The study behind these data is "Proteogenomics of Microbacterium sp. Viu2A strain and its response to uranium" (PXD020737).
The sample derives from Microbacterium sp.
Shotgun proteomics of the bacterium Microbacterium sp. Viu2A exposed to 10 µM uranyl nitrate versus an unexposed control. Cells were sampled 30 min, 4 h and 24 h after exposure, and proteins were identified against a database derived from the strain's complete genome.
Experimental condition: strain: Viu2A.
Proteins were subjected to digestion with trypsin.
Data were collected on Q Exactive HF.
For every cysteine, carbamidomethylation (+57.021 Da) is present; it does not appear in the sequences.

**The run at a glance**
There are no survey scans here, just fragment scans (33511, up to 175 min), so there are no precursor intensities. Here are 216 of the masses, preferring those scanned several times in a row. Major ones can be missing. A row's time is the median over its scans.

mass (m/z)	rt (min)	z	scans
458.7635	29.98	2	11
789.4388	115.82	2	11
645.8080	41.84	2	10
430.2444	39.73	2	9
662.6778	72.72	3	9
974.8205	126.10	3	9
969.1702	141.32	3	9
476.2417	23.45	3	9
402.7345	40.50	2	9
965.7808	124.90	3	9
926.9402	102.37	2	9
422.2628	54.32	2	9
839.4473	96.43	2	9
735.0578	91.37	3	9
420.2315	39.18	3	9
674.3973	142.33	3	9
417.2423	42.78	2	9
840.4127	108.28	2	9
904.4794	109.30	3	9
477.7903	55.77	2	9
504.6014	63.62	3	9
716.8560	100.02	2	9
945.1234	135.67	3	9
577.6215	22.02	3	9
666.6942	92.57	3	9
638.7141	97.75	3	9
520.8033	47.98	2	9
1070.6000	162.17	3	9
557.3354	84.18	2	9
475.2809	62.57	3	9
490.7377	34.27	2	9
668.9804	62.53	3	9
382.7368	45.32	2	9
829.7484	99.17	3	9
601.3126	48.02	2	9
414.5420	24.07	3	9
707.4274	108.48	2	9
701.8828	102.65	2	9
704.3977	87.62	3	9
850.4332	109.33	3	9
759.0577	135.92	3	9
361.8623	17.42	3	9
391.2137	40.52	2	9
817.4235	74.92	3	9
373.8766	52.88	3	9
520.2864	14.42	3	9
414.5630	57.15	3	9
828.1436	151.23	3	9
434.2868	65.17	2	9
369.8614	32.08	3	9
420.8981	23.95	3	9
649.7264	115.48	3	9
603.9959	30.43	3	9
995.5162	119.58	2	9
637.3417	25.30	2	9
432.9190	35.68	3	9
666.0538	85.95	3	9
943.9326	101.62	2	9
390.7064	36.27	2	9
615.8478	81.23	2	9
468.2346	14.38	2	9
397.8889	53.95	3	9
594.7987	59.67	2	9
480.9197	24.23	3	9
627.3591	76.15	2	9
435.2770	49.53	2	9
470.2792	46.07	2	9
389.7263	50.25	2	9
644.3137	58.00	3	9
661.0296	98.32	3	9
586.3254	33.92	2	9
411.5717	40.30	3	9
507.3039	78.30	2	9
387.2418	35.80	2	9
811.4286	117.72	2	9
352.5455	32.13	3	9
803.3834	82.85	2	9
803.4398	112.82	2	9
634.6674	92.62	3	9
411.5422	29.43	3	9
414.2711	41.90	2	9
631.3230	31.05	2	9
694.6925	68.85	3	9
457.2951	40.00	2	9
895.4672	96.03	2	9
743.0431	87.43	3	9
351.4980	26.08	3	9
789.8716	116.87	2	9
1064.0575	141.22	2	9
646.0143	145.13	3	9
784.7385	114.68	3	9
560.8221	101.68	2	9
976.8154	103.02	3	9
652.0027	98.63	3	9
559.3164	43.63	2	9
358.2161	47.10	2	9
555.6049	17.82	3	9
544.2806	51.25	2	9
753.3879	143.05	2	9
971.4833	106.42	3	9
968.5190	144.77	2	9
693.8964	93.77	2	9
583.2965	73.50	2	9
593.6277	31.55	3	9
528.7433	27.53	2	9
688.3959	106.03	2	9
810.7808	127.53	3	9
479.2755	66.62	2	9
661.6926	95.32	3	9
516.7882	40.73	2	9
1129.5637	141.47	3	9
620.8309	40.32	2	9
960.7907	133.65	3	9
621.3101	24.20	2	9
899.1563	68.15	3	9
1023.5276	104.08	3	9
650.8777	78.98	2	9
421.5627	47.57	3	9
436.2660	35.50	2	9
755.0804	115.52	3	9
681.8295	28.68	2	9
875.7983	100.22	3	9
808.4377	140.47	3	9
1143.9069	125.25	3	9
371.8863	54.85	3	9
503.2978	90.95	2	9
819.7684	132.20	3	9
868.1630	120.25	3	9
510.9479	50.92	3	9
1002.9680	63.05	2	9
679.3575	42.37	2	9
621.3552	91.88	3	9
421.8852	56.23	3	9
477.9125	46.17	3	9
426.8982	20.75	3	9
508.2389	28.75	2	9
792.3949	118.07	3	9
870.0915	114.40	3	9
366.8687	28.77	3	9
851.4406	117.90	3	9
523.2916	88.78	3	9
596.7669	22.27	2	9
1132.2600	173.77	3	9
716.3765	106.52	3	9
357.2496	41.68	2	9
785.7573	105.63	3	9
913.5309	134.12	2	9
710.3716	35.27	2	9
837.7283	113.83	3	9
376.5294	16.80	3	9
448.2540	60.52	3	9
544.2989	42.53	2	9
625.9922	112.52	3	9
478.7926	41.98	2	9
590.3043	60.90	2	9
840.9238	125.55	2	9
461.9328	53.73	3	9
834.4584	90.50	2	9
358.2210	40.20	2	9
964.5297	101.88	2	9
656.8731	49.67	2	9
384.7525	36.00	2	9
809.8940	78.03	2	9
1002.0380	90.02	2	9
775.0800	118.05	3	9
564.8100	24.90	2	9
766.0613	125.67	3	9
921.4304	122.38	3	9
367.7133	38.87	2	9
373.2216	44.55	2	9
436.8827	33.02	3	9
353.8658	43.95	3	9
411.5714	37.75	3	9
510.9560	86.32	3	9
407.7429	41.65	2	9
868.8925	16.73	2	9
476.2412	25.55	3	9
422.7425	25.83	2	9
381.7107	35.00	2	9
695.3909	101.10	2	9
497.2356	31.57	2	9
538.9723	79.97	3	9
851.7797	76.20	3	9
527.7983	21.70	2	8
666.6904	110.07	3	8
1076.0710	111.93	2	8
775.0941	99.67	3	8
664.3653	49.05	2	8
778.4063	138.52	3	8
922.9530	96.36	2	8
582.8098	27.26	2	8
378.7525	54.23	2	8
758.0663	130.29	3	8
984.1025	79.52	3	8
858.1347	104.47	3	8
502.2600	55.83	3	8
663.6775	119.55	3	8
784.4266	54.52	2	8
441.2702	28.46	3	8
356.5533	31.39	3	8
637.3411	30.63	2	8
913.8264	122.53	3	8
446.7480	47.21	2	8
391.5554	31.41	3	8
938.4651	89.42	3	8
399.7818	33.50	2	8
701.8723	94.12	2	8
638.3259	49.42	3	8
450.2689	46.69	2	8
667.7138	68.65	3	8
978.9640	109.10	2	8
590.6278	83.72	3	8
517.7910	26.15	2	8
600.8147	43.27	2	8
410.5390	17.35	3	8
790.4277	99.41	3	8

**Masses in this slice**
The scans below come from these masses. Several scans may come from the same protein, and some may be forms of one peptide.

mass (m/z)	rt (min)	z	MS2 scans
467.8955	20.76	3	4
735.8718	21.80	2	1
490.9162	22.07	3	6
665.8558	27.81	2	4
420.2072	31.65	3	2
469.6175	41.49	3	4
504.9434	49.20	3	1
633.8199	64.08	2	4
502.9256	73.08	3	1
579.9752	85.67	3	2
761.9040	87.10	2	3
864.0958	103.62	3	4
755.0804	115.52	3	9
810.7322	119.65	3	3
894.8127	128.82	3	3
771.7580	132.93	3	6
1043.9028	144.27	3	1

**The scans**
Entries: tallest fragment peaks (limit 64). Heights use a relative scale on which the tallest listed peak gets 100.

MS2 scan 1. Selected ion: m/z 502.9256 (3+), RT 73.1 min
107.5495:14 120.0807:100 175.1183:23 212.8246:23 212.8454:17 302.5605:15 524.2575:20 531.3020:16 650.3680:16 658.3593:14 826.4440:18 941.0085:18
Best hit: FRLNFFASPHDR (0.90)
Protein: FHA domain-containing protein (NMQ05_07060, A0ACD4B9E2, Microbacterium maritypicum)
Identified fragments:
107.5495 14 unassigned
120.0807 100 F immonium
175.1183 23 y1
212.8246 23 unassigned
212.8454 17 unassigned
302.5605 15 unassigned
524.2575 20 y4
531.3020 16 b4
650.3680 16 unassigned
658.3593 14 unassigned
826.4440 18 unassigned
941.0085 18 unassigned

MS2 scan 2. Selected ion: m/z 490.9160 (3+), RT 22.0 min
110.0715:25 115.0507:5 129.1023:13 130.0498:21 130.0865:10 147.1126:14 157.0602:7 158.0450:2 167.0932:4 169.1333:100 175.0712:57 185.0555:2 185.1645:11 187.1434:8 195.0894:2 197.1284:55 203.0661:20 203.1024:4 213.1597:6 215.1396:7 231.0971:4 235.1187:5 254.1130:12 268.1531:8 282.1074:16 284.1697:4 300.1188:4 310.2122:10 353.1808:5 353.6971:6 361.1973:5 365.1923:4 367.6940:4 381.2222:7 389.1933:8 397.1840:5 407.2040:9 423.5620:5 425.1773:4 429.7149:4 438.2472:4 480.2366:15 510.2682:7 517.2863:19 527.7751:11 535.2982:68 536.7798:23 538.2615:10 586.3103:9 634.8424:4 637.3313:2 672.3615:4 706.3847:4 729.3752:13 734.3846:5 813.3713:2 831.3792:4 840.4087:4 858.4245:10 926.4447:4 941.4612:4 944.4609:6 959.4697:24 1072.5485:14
Best hit: DSPVLTEGHPGPHK (0.99)
Protein: Cysteine synthase A (cysK, A0ACD4B229, Microbacterium maritypicum)
Identified fragments:
110.0715 25 H immonium
115.0507 5 unassigned
129.1023 13 y1-H2O
130.0498 21 unassigned
130.0865 10 y1-NH3
147.1126 14 y1
157.0602 7 unassigned
158.0450 2 unassigned
167.0932 4 internal-GH-CO
169.1333 100 internal-PV-CO
175.0712 57 a2
185.0555 2 b2-H2O
185.1645 11 internal-VL-CO
187.1434 8 internal-LT-CO
195.0894 2 internal-GH
197.1284 55 internal-PV
203.0661 20 b2
203.1024 4 internal-TE-CO
213.1597 6 internal-VL
215.1396 7 internal-LT
231.0971 4 internal-TE
235.1187 5 internal-HP
254.1130 12 unassigned
268.1531 8 y5²⁺
282.1074 16 b3-H2O
284.1697 4 y2
300.1188 4 b3
310.2122 10 internal-PVL
353.1808 5 unassigned
353.6971 6 unassigned
361.1973 5 unassigned
365.1923 4 y7²⁺
367.6940 4 unassigned
381.2222 7 y3
389.1933 8 internal-HPGP
397.1840 5 unassigned
407.2040 9 unassigned
423.5620 5 y12³⁺
425.1773 4 internal-TEGH
429.7149 4 y8²⁺
438.2472 4 y4
480.2366 15 y9²⁺
510.2682 7 unassigned
517.2863 19 unassigned
527.7751 11 y10-H2O²⁺
535.2982 68 y5
536.7798 23 y10²⁺
538.2615 10 unassigned
586.3103 9 y11²⁺
634.8424 4 y12²⁺
637.3313 2 unassigned
672.3615 4 y6
706.3847 4 unassigned
729.3752 13 y7
734.3846 5 unassigned
813.3713 2 unassigned
831.3792 4 unassigned
840.4087 4 y8-H2O
858.4245 10 y8
926.4447 4 unassigned
941.4612 4 y9-H2O
944.4609 6 unassigned
959.4697 24 y9
1072.5485 14 y10

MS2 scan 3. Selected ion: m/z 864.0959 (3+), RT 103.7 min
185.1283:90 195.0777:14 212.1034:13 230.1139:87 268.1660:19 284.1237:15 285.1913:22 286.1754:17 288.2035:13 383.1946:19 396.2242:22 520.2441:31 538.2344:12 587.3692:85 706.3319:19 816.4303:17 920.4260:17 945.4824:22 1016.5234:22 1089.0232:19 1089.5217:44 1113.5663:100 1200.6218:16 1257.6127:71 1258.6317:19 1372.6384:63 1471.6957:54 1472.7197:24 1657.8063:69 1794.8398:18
Best hit: ALTQPDAVHWVDGSPAENDWLLR (0.99)
Protein: Phosphoenolpyruvate carboxykinase [GTP] (pckG, A0AAD3X5A3, Microbacterium maritypicum)
Identified fragments:
185.1283 90 b2
195.0777 14 unassigned
212.1034 13 internal-TQ-H2O
230.1139 87 internal-TQ
268.1660 19 b3-H2O
284.1237 15 internal-PDA
285.1913 22 unassigned
286.1754 17 b3
288.2035 13 y2
383.1946 19 internal-PDAV
396.2242 22 b4-H2O
520.2441 31 unassigned
538.2344 12 unassigned
587.3692 85 y4
706.3319 19 internal-PDAVHW
816.4303 17 y6
920.4260 17 unassigned
945.4824 22 y7
1016.5234 22 y8
1089.0232 19 y19²⁺
1089.5217 44 y19²⁺+i
1113.5663 100 y9
1200.6218 16 y10
1257.6127 71 y11
1258.6317 19 unassigned
1372.6384 63 y12
1471.6957 54 y13
1472.7197 24 unassigned
1657.8063 69 y14
1794.8398 18 y15

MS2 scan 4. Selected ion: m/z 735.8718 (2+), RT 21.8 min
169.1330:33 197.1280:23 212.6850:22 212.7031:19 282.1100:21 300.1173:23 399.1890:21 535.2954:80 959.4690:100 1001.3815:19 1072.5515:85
Same neutral mass as scan 2, at another charge and at about the same time. The peaks in common include scan 2's b3, y5, y9 and y10.
Best hit: DSPVLTEGHPGPHK (0.90)
Protein: Cysteine synthase A (cysK, A0ACD4B229, Microbacterium maritypicum)
Identified fragments:
169.1330 33 internal-PV-CO
197.1280 23 internal-PV
212.6850 22 unassigned
212.7031 19 unassigned
282.1100 21 b3-H2O
300.1173 23 b3
399.1890 21 b4
535.2954 80 y5
959.4690 100 y9
1001.3815 19 unassigned
1072.5515 85 y10

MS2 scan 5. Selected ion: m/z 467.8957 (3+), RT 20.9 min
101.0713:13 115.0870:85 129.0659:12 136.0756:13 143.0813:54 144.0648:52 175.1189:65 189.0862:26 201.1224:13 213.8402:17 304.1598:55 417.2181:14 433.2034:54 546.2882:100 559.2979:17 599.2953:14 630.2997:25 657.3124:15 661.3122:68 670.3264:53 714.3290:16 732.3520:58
Best hit: AAGRDAQADLEER (0.99)
Protein: Uncharacterized protein (NMQ05_14275, A0ACD4B3S5, Microbacterium maritypicum)
Identified fragments:
101.0713 13 Q immonium
115.0870 85 a2
129.0659 12 internal-AG
136.0756 13 unassigned
143.0813 54 b2
144.0648 52 unassigned
175.1189 65 y1
189.0862 26 unassigned
201.1224 13 unassigned
213.8402 17 unassigned
304.1598 55 y2
417.2181 14 unassigned
433.2034 54 y3
546.2882 100 y4
559.2979 17 unassigned
599.2953 14 unassigned
630.2997 25 y11²⁺
657.3124 15 y12-NH3²⁺
661.3122 68 y5
670.3264 53 b7
714.3290 16 unassigned
732.3520 58 y6

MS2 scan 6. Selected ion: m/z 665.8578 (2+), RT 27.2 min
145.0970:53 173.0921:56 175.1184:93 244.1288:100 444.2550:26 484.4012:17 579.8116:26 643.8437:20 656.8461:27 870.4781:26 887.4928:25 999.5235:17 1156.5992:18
Best hit: TAAAEGTVGELRR (0.90)
Protein: Phosphoenolpyruvate carboxykinase [GTP] (pckG, A0AAD3X5A3, Microbacterium maritypicum)
Identified fragments:
145.0970 53 a2
173.0921 56 b2
175.1184 93 y1
244.1288 100 b3
444.2550 26 y8²⁺
484.4012 17 unassigned
579.8116 26 y11²⁺
643.8437 20 unassigned
656.8461 27 precursor-H2O²⁺
870.4781 26 y8-NH3
887.4928 25 y8
999.5235 17 y9-NH3
1156.5992 18 b12

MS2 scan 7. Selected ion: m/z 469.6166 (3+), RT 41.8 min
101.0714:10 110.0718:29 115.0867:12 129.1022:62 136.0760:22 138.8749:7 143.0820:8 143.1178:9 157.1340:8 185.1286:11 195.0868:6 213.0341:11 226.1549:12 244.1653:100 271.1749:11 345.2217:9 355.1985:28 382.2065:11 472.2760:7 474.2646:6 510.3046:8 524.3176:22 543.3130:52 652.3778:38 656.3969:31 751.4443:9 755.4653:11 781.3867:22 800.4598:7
Best hit: AAKPGVQVIAVEPK (0.99)
Protein: Cysteine synthase A (cysK, A0ACD4B229, Microbacterium maritypicum)
Identified fragments:
101.0714 10 Q immonium
110.0718 29 unassigned
115.0867 12 a2
129.1022 62 y1-H2O
136.0760 22 unassigned
138.8749 7 unassigned
143.0820 8 b2
143.1178 9 unassigned
157.1340 8 internal-IA-CO
185.1286 11 internal-IA
195.0868 6 unassigned
213.0341 11 unassigned
226.1549 12 y2-H2O
244.1653 100 y2
271.1749 11 b3
345.2217 9 unassigned
355.1985 28 y3-H2O
382.2065 11 internal-PGVQ
472.2760 7 y4
474.2646 6 unassigned
510.3046 8 unassigned
524.3176 22 b6
543.3130 52 y5
652.3778 38 b7
656.3969 31 y6
751.4443 9 b8
755.4653 11 y7
781.3867 22 unassigned
800.4598 7 unassigned

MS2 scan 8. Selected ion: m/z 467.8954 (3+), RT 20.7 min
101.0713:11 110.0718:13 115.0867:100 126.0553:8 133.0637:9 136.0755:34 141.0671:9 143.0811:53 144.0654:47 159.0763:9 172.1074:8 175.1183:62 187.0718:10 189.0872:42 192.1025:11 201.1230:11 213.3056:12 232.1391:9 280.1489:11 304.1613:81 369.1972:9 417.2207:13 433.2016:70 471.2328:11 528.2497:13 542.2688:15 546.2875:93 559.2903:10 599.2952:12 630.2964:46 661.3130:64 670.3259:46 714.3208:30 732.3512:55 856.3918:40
The same precursor as scan 5 and at about the same time. Recurring here: that scan's b7, y1, y2, y3, y4, y5, y6 and y11²⁺.
Best hit: AAGRDAQADLEER (0.99)
Protein: Uncharacterized protein (NMQ05_14275, A0ACD4B3S5, Microbacterium maritypicum)
Identified fragments:
101.0713 11 Q immonium
110.0718 13 unassigned
115.0867 100 a2
126.0553 8 unassigned
133.0637 9 unassigned
136.0755 34 unassigned
141.0671 9 unassigned
143.0811 53 b2
144.0654 47 unassigned
159.0763 9 internal-DA-CO
172.1074 8 a3
175.1183 62 y1
187.0718 10 internal-DA
189.0872 42 unassigned
192.1025 11 unassigned
201.1230 11 unassigned
213.3056 12 unassigned
232.1391 9 unassigned
280.1489 11 unassigned
304.1613 81 y2
369.1972 9 unassigned
417.2207 13 unassigned
433.2016 70 y3
471.2328 11 b5
528.2497 13 unassigned
542.2688 15 b6
546.2875 93 y4
559.2903 10 unassigned
599.2952 12 unassigned
630.2964 46 y11²⁺
661.3130 64 y5
670.3259 46 b7
714.3208 30 unassigned
732.3512 55 y6
856.3918 40 b9

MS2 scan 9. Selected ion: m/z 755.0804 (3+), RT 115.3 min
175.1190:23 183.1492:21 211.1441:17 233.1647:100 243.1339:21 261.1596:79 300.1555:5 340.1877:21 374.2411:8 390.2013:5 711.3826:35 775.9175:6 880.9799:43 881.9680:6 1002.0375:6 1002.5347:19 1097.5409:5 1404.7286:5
Best hit: FIIEPLEPGFGYTIGNALRR (0.90)
Protein: DNA-directed RNA polymerase subunit alpha (NMQ05_14460, A0ACD4B485, Microbacterium maritypicum)
Identified fragments:
175.1190 23 y1
183.1492 21 internal-PL-CO
211.1441 17 internal-PL
233.1647 100 a2
243.1339 21 internal-IE
261.1596 79 b2
300.1555 5 unassigned
340.1877 21 internal-IEP
374.2411 8 b3
390.2013 5 unassigned
711.3826 35 y13²⁺
775.9175 6 y14²⁺
880.9799 43 y16²⁺
881.9680 6 unassigned
1002.0375 6 y18²⁺
1002.5347 19 unassigned
1097.5409 5 unassigned
1404.7286 5 y13-NH3

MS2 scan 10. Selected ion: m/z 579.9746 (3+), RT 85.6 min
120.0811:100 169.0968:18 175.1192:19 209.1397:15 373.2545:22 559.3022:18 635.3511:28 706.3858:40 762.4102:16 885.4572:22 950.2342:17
Best hit: SFRPAPASAFAFDVVR (0.90)
Protein: Alanine racemase (PWF71_11400, A0AAJ5SHI1, Microbacterium maritypicum)
Identified fragments:
120.0811 100 F immonium
169.0968 18 internal-PA
175.1192 19 y1
209.1397 15 unassigned
373.2545 22 y3
559.3022 18 b5
635.3511 28 y5
706.3858 40 y6
762.4102 16 unassigned
885.4572 22 b9
950.2342 17 unassigned

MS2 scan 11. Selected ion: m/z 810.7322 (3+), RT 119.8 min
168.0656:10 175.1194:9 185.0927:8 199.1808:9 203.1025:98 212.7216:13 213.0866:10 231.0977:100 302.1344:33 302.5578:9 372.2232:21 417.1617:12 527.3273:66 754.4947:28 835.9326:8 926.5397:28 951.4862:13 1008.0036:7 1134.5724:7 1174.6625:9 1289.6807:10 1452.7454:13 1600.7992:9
Best hit: TEADLTEAFYDTFGDKVPAALR (0.99)
Protein: Phosphoenolpyruvate carboxykinase [GTP] (pckG, A0AAD3X5A3, Microbacterium maritypicum)
Identified fragments:
168.0656 10 unassigned
175.1194 9 y1
185.0927 8 unassigned
199.1808 9 unassigned
203.1025 98 a2
212.7216 13 unassigned
213.0866 10 b2-H2O
231.0977 100 b2
302.1344 33 b3
302.5578 9 unassigned
372.2232 21 unassigned
417.1617 12 b4
527.3273 66 y5
754.4947 28 y7
835.9326 8 y15²⁺
926.5397 28 y9
951.4862 13 unassigned
1008.0036 7 unassigned
1134.5724 7 unassigned
1174.6625 9 y11
1289.6807 10 y12
1452.7454 13 y13
1600.7992 9 unassigned

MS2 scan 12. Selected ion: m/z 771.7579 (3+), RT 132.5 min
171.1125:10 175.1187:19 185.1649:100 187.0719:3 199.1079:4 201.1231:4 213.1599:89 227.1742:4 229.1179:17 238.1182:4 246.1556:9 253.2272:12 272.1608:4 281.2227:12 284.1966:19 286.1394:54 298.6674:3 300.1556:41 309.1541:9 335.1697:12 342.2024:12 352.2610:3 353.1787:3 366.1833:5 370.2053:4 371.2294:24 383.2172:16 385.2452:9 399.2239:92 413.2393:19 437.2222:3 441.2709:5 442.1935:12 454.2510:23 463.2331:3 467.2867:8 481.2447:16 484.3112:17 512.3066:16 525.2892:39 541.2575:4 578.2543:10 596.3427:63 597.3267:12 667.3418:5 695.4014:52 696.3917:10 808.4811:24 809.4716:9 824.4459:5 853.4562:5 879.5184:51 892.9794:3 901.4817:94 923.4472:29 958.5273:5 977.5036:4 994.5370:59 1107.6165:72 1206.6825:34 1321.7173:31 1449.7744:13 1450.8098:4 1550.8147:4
Best hit: unidentified

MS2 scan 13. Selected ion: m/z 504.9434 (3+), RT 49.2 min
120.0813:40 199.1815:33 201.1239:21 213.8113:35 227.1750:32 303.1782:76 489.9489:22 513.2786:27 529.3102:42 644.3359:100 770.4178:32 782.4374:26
Best hit: RIAGDVSAVDSPIGR (0.90)
Protein: Phosphoenolpyruvate carboxykinase [GTP] (pckG, A0AAD3X5A3, Microbacterium maritypicum)
Identified fragments:
120.0813 40 unassigned
199.1815 33 unassigned
201.1239 21 unassigned
213.8113 35 unassigned
227.1750 32 unassigned
303.1782 76 unassigned
489.9489 22 unassigned
513.2786 27 b5
529.3102 42 y5
644.3359 100 y6
770.4178 32 b8
782.4374 26 unassigned

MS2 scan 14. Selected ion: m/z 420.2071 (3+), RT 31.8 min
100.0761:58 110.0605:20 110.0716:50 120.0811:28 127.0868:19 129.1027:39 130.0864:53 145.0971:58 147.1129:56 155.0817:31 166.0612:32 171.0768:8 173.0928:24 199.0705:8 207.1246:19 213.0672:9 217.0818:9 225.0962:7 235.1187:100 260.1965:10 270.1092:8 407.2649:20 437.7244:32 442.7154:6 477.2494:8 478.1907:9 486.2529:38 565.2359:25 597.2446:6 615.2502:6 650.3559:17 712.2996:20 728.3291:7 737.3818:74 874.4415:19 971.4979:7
Best hit: ATDPHSGADFIK (0.99)
Protein: Aldo/keto reductase family protein (NMQ05_16150, A0ACD4B5G6, Microbacterium maritypicum)
Identified fragments:
100.0761 58 unassigned
110.0605 20 unassigned
110.0716 50 H immonium
120.0811 28 F immonium
127.0868 19 unassigned
129.1027 39 y1-H2O
130.0864 53 y1-NH3
145.0971 58 a2
147.1129 56 y1
155.0817 31 b2-H2O
166.0612 32 unassigned
171.0768 8 unassigned
173.0928 24 b2
199.0705 8 internal-TD-H2O
207.1246 19 internal-PH-CO
213.0672 9 unassigned
217.0818 9 internal-TD
225.0962 7 internal-HS
235.1187 100 internal-PH
260.1965 10 y2
270.1092 8 b3-H2O
407.2649 20 y3
437.7244 32 y8²⁺
442.7154 6 unassigned
477.2494 8 y9-H2O²⁺
478.1907 9 unassigned
486.2529 38 y9²⁺
565.2359 25 internal-PHSGAD
597.2446 6 unassigned
615.2502 6 unassigned
650.3559 17 y6
712.2996 20 unassigned
728.3291 7 unassigned
737.3818 74 y7
874.4415 19 y8
971.4979 7 y9

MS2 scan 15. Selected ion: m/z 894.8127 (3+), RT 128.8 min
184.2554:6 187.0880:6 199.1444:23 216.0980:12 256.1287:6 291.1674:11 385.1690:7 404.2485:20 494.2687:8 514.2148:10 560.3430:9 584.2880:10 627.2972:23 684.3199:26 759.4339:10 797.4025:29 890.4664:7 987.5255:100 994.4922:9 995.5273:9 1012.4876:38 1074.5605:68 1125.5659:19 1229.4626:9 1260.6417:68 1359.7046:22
Best hit: VVPASEELGISQIVWSPMAQGVLSGK (0.90)
Protein: Aldo/keto reductase family protein (NMQ05_16150, A0ACD4B5G6, Microbacterium maritypicum)
Identified fragments:
184.2554 6 unassigned
187.0880 6 unassigned
199.1444 23 b2
216.0980 12 internal-SQ
256.1287 6 internal-PAS
291.1674 11 y3
385.1690 7 internal-PASE
404.2485 20 y4
494.2687 8 y10²⁺
514.2148 10 internal-PASEE
560.3430 9 y6
584.2880 10 internal-PMAQGV
627.2972 23 internal-PASEEL
684.3199 26 unassigned
759.4339 10 y8
797.4025 29 unassigned
890.4664 7 y9
987.5255 100 y10
994.4922 9 unassigned
995.5273 9 b10
1012.4876 38 unassigned
1074.5605 68 y11
1125.5659 19 unassigned
1229.4626 9 unassigned
1260.6417 68 y12
1359.7046 22 y13

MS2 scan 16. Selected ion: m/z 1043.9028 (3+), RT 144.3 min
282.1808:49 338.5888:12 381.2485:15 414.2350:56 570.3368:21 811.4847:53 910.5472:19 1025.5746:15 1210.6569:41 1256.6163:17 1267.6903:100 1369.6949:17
Best hit: AGGLSDADVAALSGALPLAVLGGGADVGAIRPGAGI (0.90)
Protein: Asparaginase (NMQ05_10685, A0ACD4B1W9, Microbacterium maritypicum)
Identified fragments:
282.1808 49 internal-ALP
338.5888 12 unassigned
381.2485 15 internal-PLAV
414.2350 56 y5
570.3368 21 y6
811.4847 53 y9
910.5472 19 y10
1025.5746 15 y11
1210.6569 41 y14
1256.6163 17 b15
1267.6903 100 unassigned
1369.6949 17 b16

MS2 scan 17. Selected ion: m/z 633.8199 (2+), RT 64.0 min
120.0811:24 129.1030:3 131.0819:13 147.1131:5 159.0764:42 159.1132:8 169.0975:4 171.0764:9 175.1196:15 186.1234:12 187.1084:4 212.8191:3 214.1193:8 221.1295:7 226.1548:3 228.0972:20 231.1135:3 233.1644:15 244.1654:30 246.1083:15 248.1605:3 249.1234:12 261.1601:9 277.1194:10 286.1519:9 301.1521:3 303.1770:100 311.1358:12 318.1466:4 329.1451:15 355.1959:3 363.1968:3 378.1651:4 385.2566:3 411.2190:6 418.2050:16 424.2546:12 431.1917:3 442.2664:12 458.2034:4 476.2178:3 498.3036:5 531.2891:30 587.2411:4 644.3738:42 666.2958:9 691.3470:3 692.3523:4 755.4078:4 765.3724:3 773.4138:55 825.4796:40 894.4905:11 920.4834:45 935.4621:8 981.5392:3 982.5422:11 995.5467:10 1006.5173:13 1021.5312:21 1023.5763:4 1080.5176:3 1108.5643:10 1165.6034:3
Best hit: TGSTFEIIDQR (0.99)
Protein: FHA domain-containing protein (NMQ05_07060, A0ACD4B9E2, Microbacterium maritypicum)
Identified fragments:
120.0811 24 F immonium
129.1030 3 unassigned
131.0819 13 a2
147.1131 5 unassigned
159.0764 42 b2
159.1132 8 unassigned
169.0975 4 unassigned
171.0764 9 unassigned
175.1196 15 y1
186.1234 12 unassigned
187.1084 4 unassigned
212.8191 3 unassigned
214.1193 8 unassigned
221.1295 7 internal-TF-CO
226.1548 3 unassigned
228.0972 20 b3-H2O
231.1135 3 internal-TF-H2O
233.1644 15 unassigned
244.1654 30 unassigned
246.1083 15 b3
248.1605 3 unassigned
249.1234 12 internal-TF
261.1601 9 unassigned
277.1194 10 internal-FE
286.1519 9 y2-NH3
301.1521 3 unassigned
303.1770 100 y2
311.1358 12 unassigned
318.1466 4 unassigned
329.1451 15 b4-H2O
355.1959 3 unassigned
363.1968 3 unassigned
378.1651 4 internal-TFE
385.2566 3 unassigned
411.2190 6 unassigned
418.2050 16 y3
424.2546 12 unassigned
431.1917 3 unassigned
442.2664 12 unassigned
458.2034 4 unassigned
476.2178 3 b5-H2O
498.3036 5 unassigned
531.2891 30 y4
587.2411 4 unassigned
644.3738 42 y5
666.2958 9 unassigned
691.3470 3 unassigned
692.3523 4 unassigned
755.4078 4 y6-H2O
765.3724 3 unassigned
773.4138 55 y6
825.4796 40 unassigned
894.4905 11 unassigned
920.4834 45 y7
935.4621 8 unassigned
981.5392 3 unassigned
982.5422 11 unassigned
995.5467 10 unassigned
1006.5173 13 unassigned
1021.5312 21 y8
1023.5763 4 unassigned
1080.5176 3 unassigned
1108.5643 10 y9
1165.6034 3 unassigned

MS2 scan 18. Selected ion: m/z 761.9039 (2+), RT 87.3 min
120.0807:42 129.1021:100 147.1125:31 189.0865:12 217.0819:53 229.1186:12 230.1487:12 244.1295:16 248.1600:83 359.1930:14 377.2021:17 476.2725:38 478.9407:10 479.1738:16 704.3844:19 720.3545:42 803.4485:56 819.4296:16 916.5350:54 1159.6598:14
Best hit: TDFDKLVLDVETK (0.99)
Protein: DNA-directed RNA polymerase subunit alpha (NMQ05_14460, A0ACD4B485, Microbacterium maritypicum)
Identified fragments:
120.0807 42 F immonium
129.1021 100 y1-H2O
147.1125 31 y1
189.0865 12 a2
217.0819 53 b2
229.1186 12 internal-LD
230.1487 12 y2-H2O
244.1295 16 internal-DK
248.1600 83 y2
359.1930 14 y3-H2O
377.2021 17 y3
476.2725 38 y4
478.9407 10 unassigned
479.1738 16 b4
704.3844 19 y6
720.3545 42 b6
803.4485 56 y7
819.4296 16 b7
916.5350 54 y8
1159.6598 14 y10

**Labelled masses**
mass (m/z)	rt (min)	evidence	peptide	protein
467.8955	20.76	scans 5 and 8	AAGRDAQADLEER	Uncharacterized protein (A0ACD4B3S5)
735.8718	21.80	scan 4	DSPVLTEGHPGPHK	cysK
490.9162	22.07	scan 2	DSPVLTEGHPGPHK	cysK
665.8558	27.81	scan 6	TAAAEGTVGELRR	pckG
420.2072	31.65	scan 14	ATDPHSGADFIK	Aldo/keto reductase family protein (A0ACD4B5G6)
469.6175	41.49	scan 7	AAKPGVQVIAVEPK	cysK
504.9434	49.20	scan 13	RIAGDVSAVDSPIGR	pckG
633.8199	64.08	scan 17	TGSTFEIIDQR	FHA domain-containing protein (A0ACD4B9E2)
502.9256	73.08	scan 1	FRLNFFASPHDR	FHA domain-containing protein (A0ACD4B9E2)
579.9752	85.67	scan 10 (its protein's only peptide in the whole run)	SFRPAPASAFAFDVVR	Alanine racemase (A0AAJ5SHI1) (rests on one peptide)
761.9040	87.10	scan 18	TDFDKLVLDVETK	DNA-directed RNA polymerase subunit alpha (A0ACD4B485)
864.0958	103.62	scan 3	ALTQPDAVHWVDGSPAENDWLLR	pckG
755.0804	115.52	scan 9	FIIEPLEPGFGYTIGNALRR	DNA-directed RNA polymerase subunit alpha (A0ACD4B485)
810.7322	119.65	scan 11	TEADLTEAFYDTFGDKVPAALR	pckG
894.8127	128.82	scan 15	VVPASEELGISQIVWSPMAQGVLSGK	Aldo/keto reductase family protein (A0ACD4B5G6)
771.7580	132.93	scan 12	no label	-
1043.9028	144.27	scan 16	AGGLSDADVAALSGALPLAVLGGGADVGAIRPGAGI	Asparaginase (A0ACD4B1W9)

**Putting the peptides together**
- Scans 1 and 17: 2 peptides of FHA domain-containing protein (NMQ05_07060, A0ACD4B9E2, Microbacterium maritypicum). These scans cover residues 107-117 and 145-156 of its 161 residues.
- Scans 2, 4 and 7: 2 peptides of Cysteine synthase A (cysK, A0ACD4B229, Microbacterium maritypicum). These scans cover residues 193-220 of its 312 residues.
- Scans 3, 6, 11 and 13: 4 peptides of Phosphoenolpyruvate carboxykinase [GTP] (pckG, A0AAD3X5A3, Microbacterium maritypicum). These scans cover residues 43-65, 461-473, 540-554 and 586-607 of its 620 residues.
- Scans 9 and 18: 2 peptides of DNA-directed RNA polymerase subunit alpha (NMQ05_14460, A0ACD4B485, Microbacterium maritypicum). These scans cover residues 21-40 and 187-199 of its 329 residues.
- Scans 14 and 15: 2 peptides of Aldo/keto reductase family protein (NMQ05_16150, A0ACD4B5G6, Microbacterium maritypicum). These scans cover residues 192-217 and 230-241 of its 337 residues.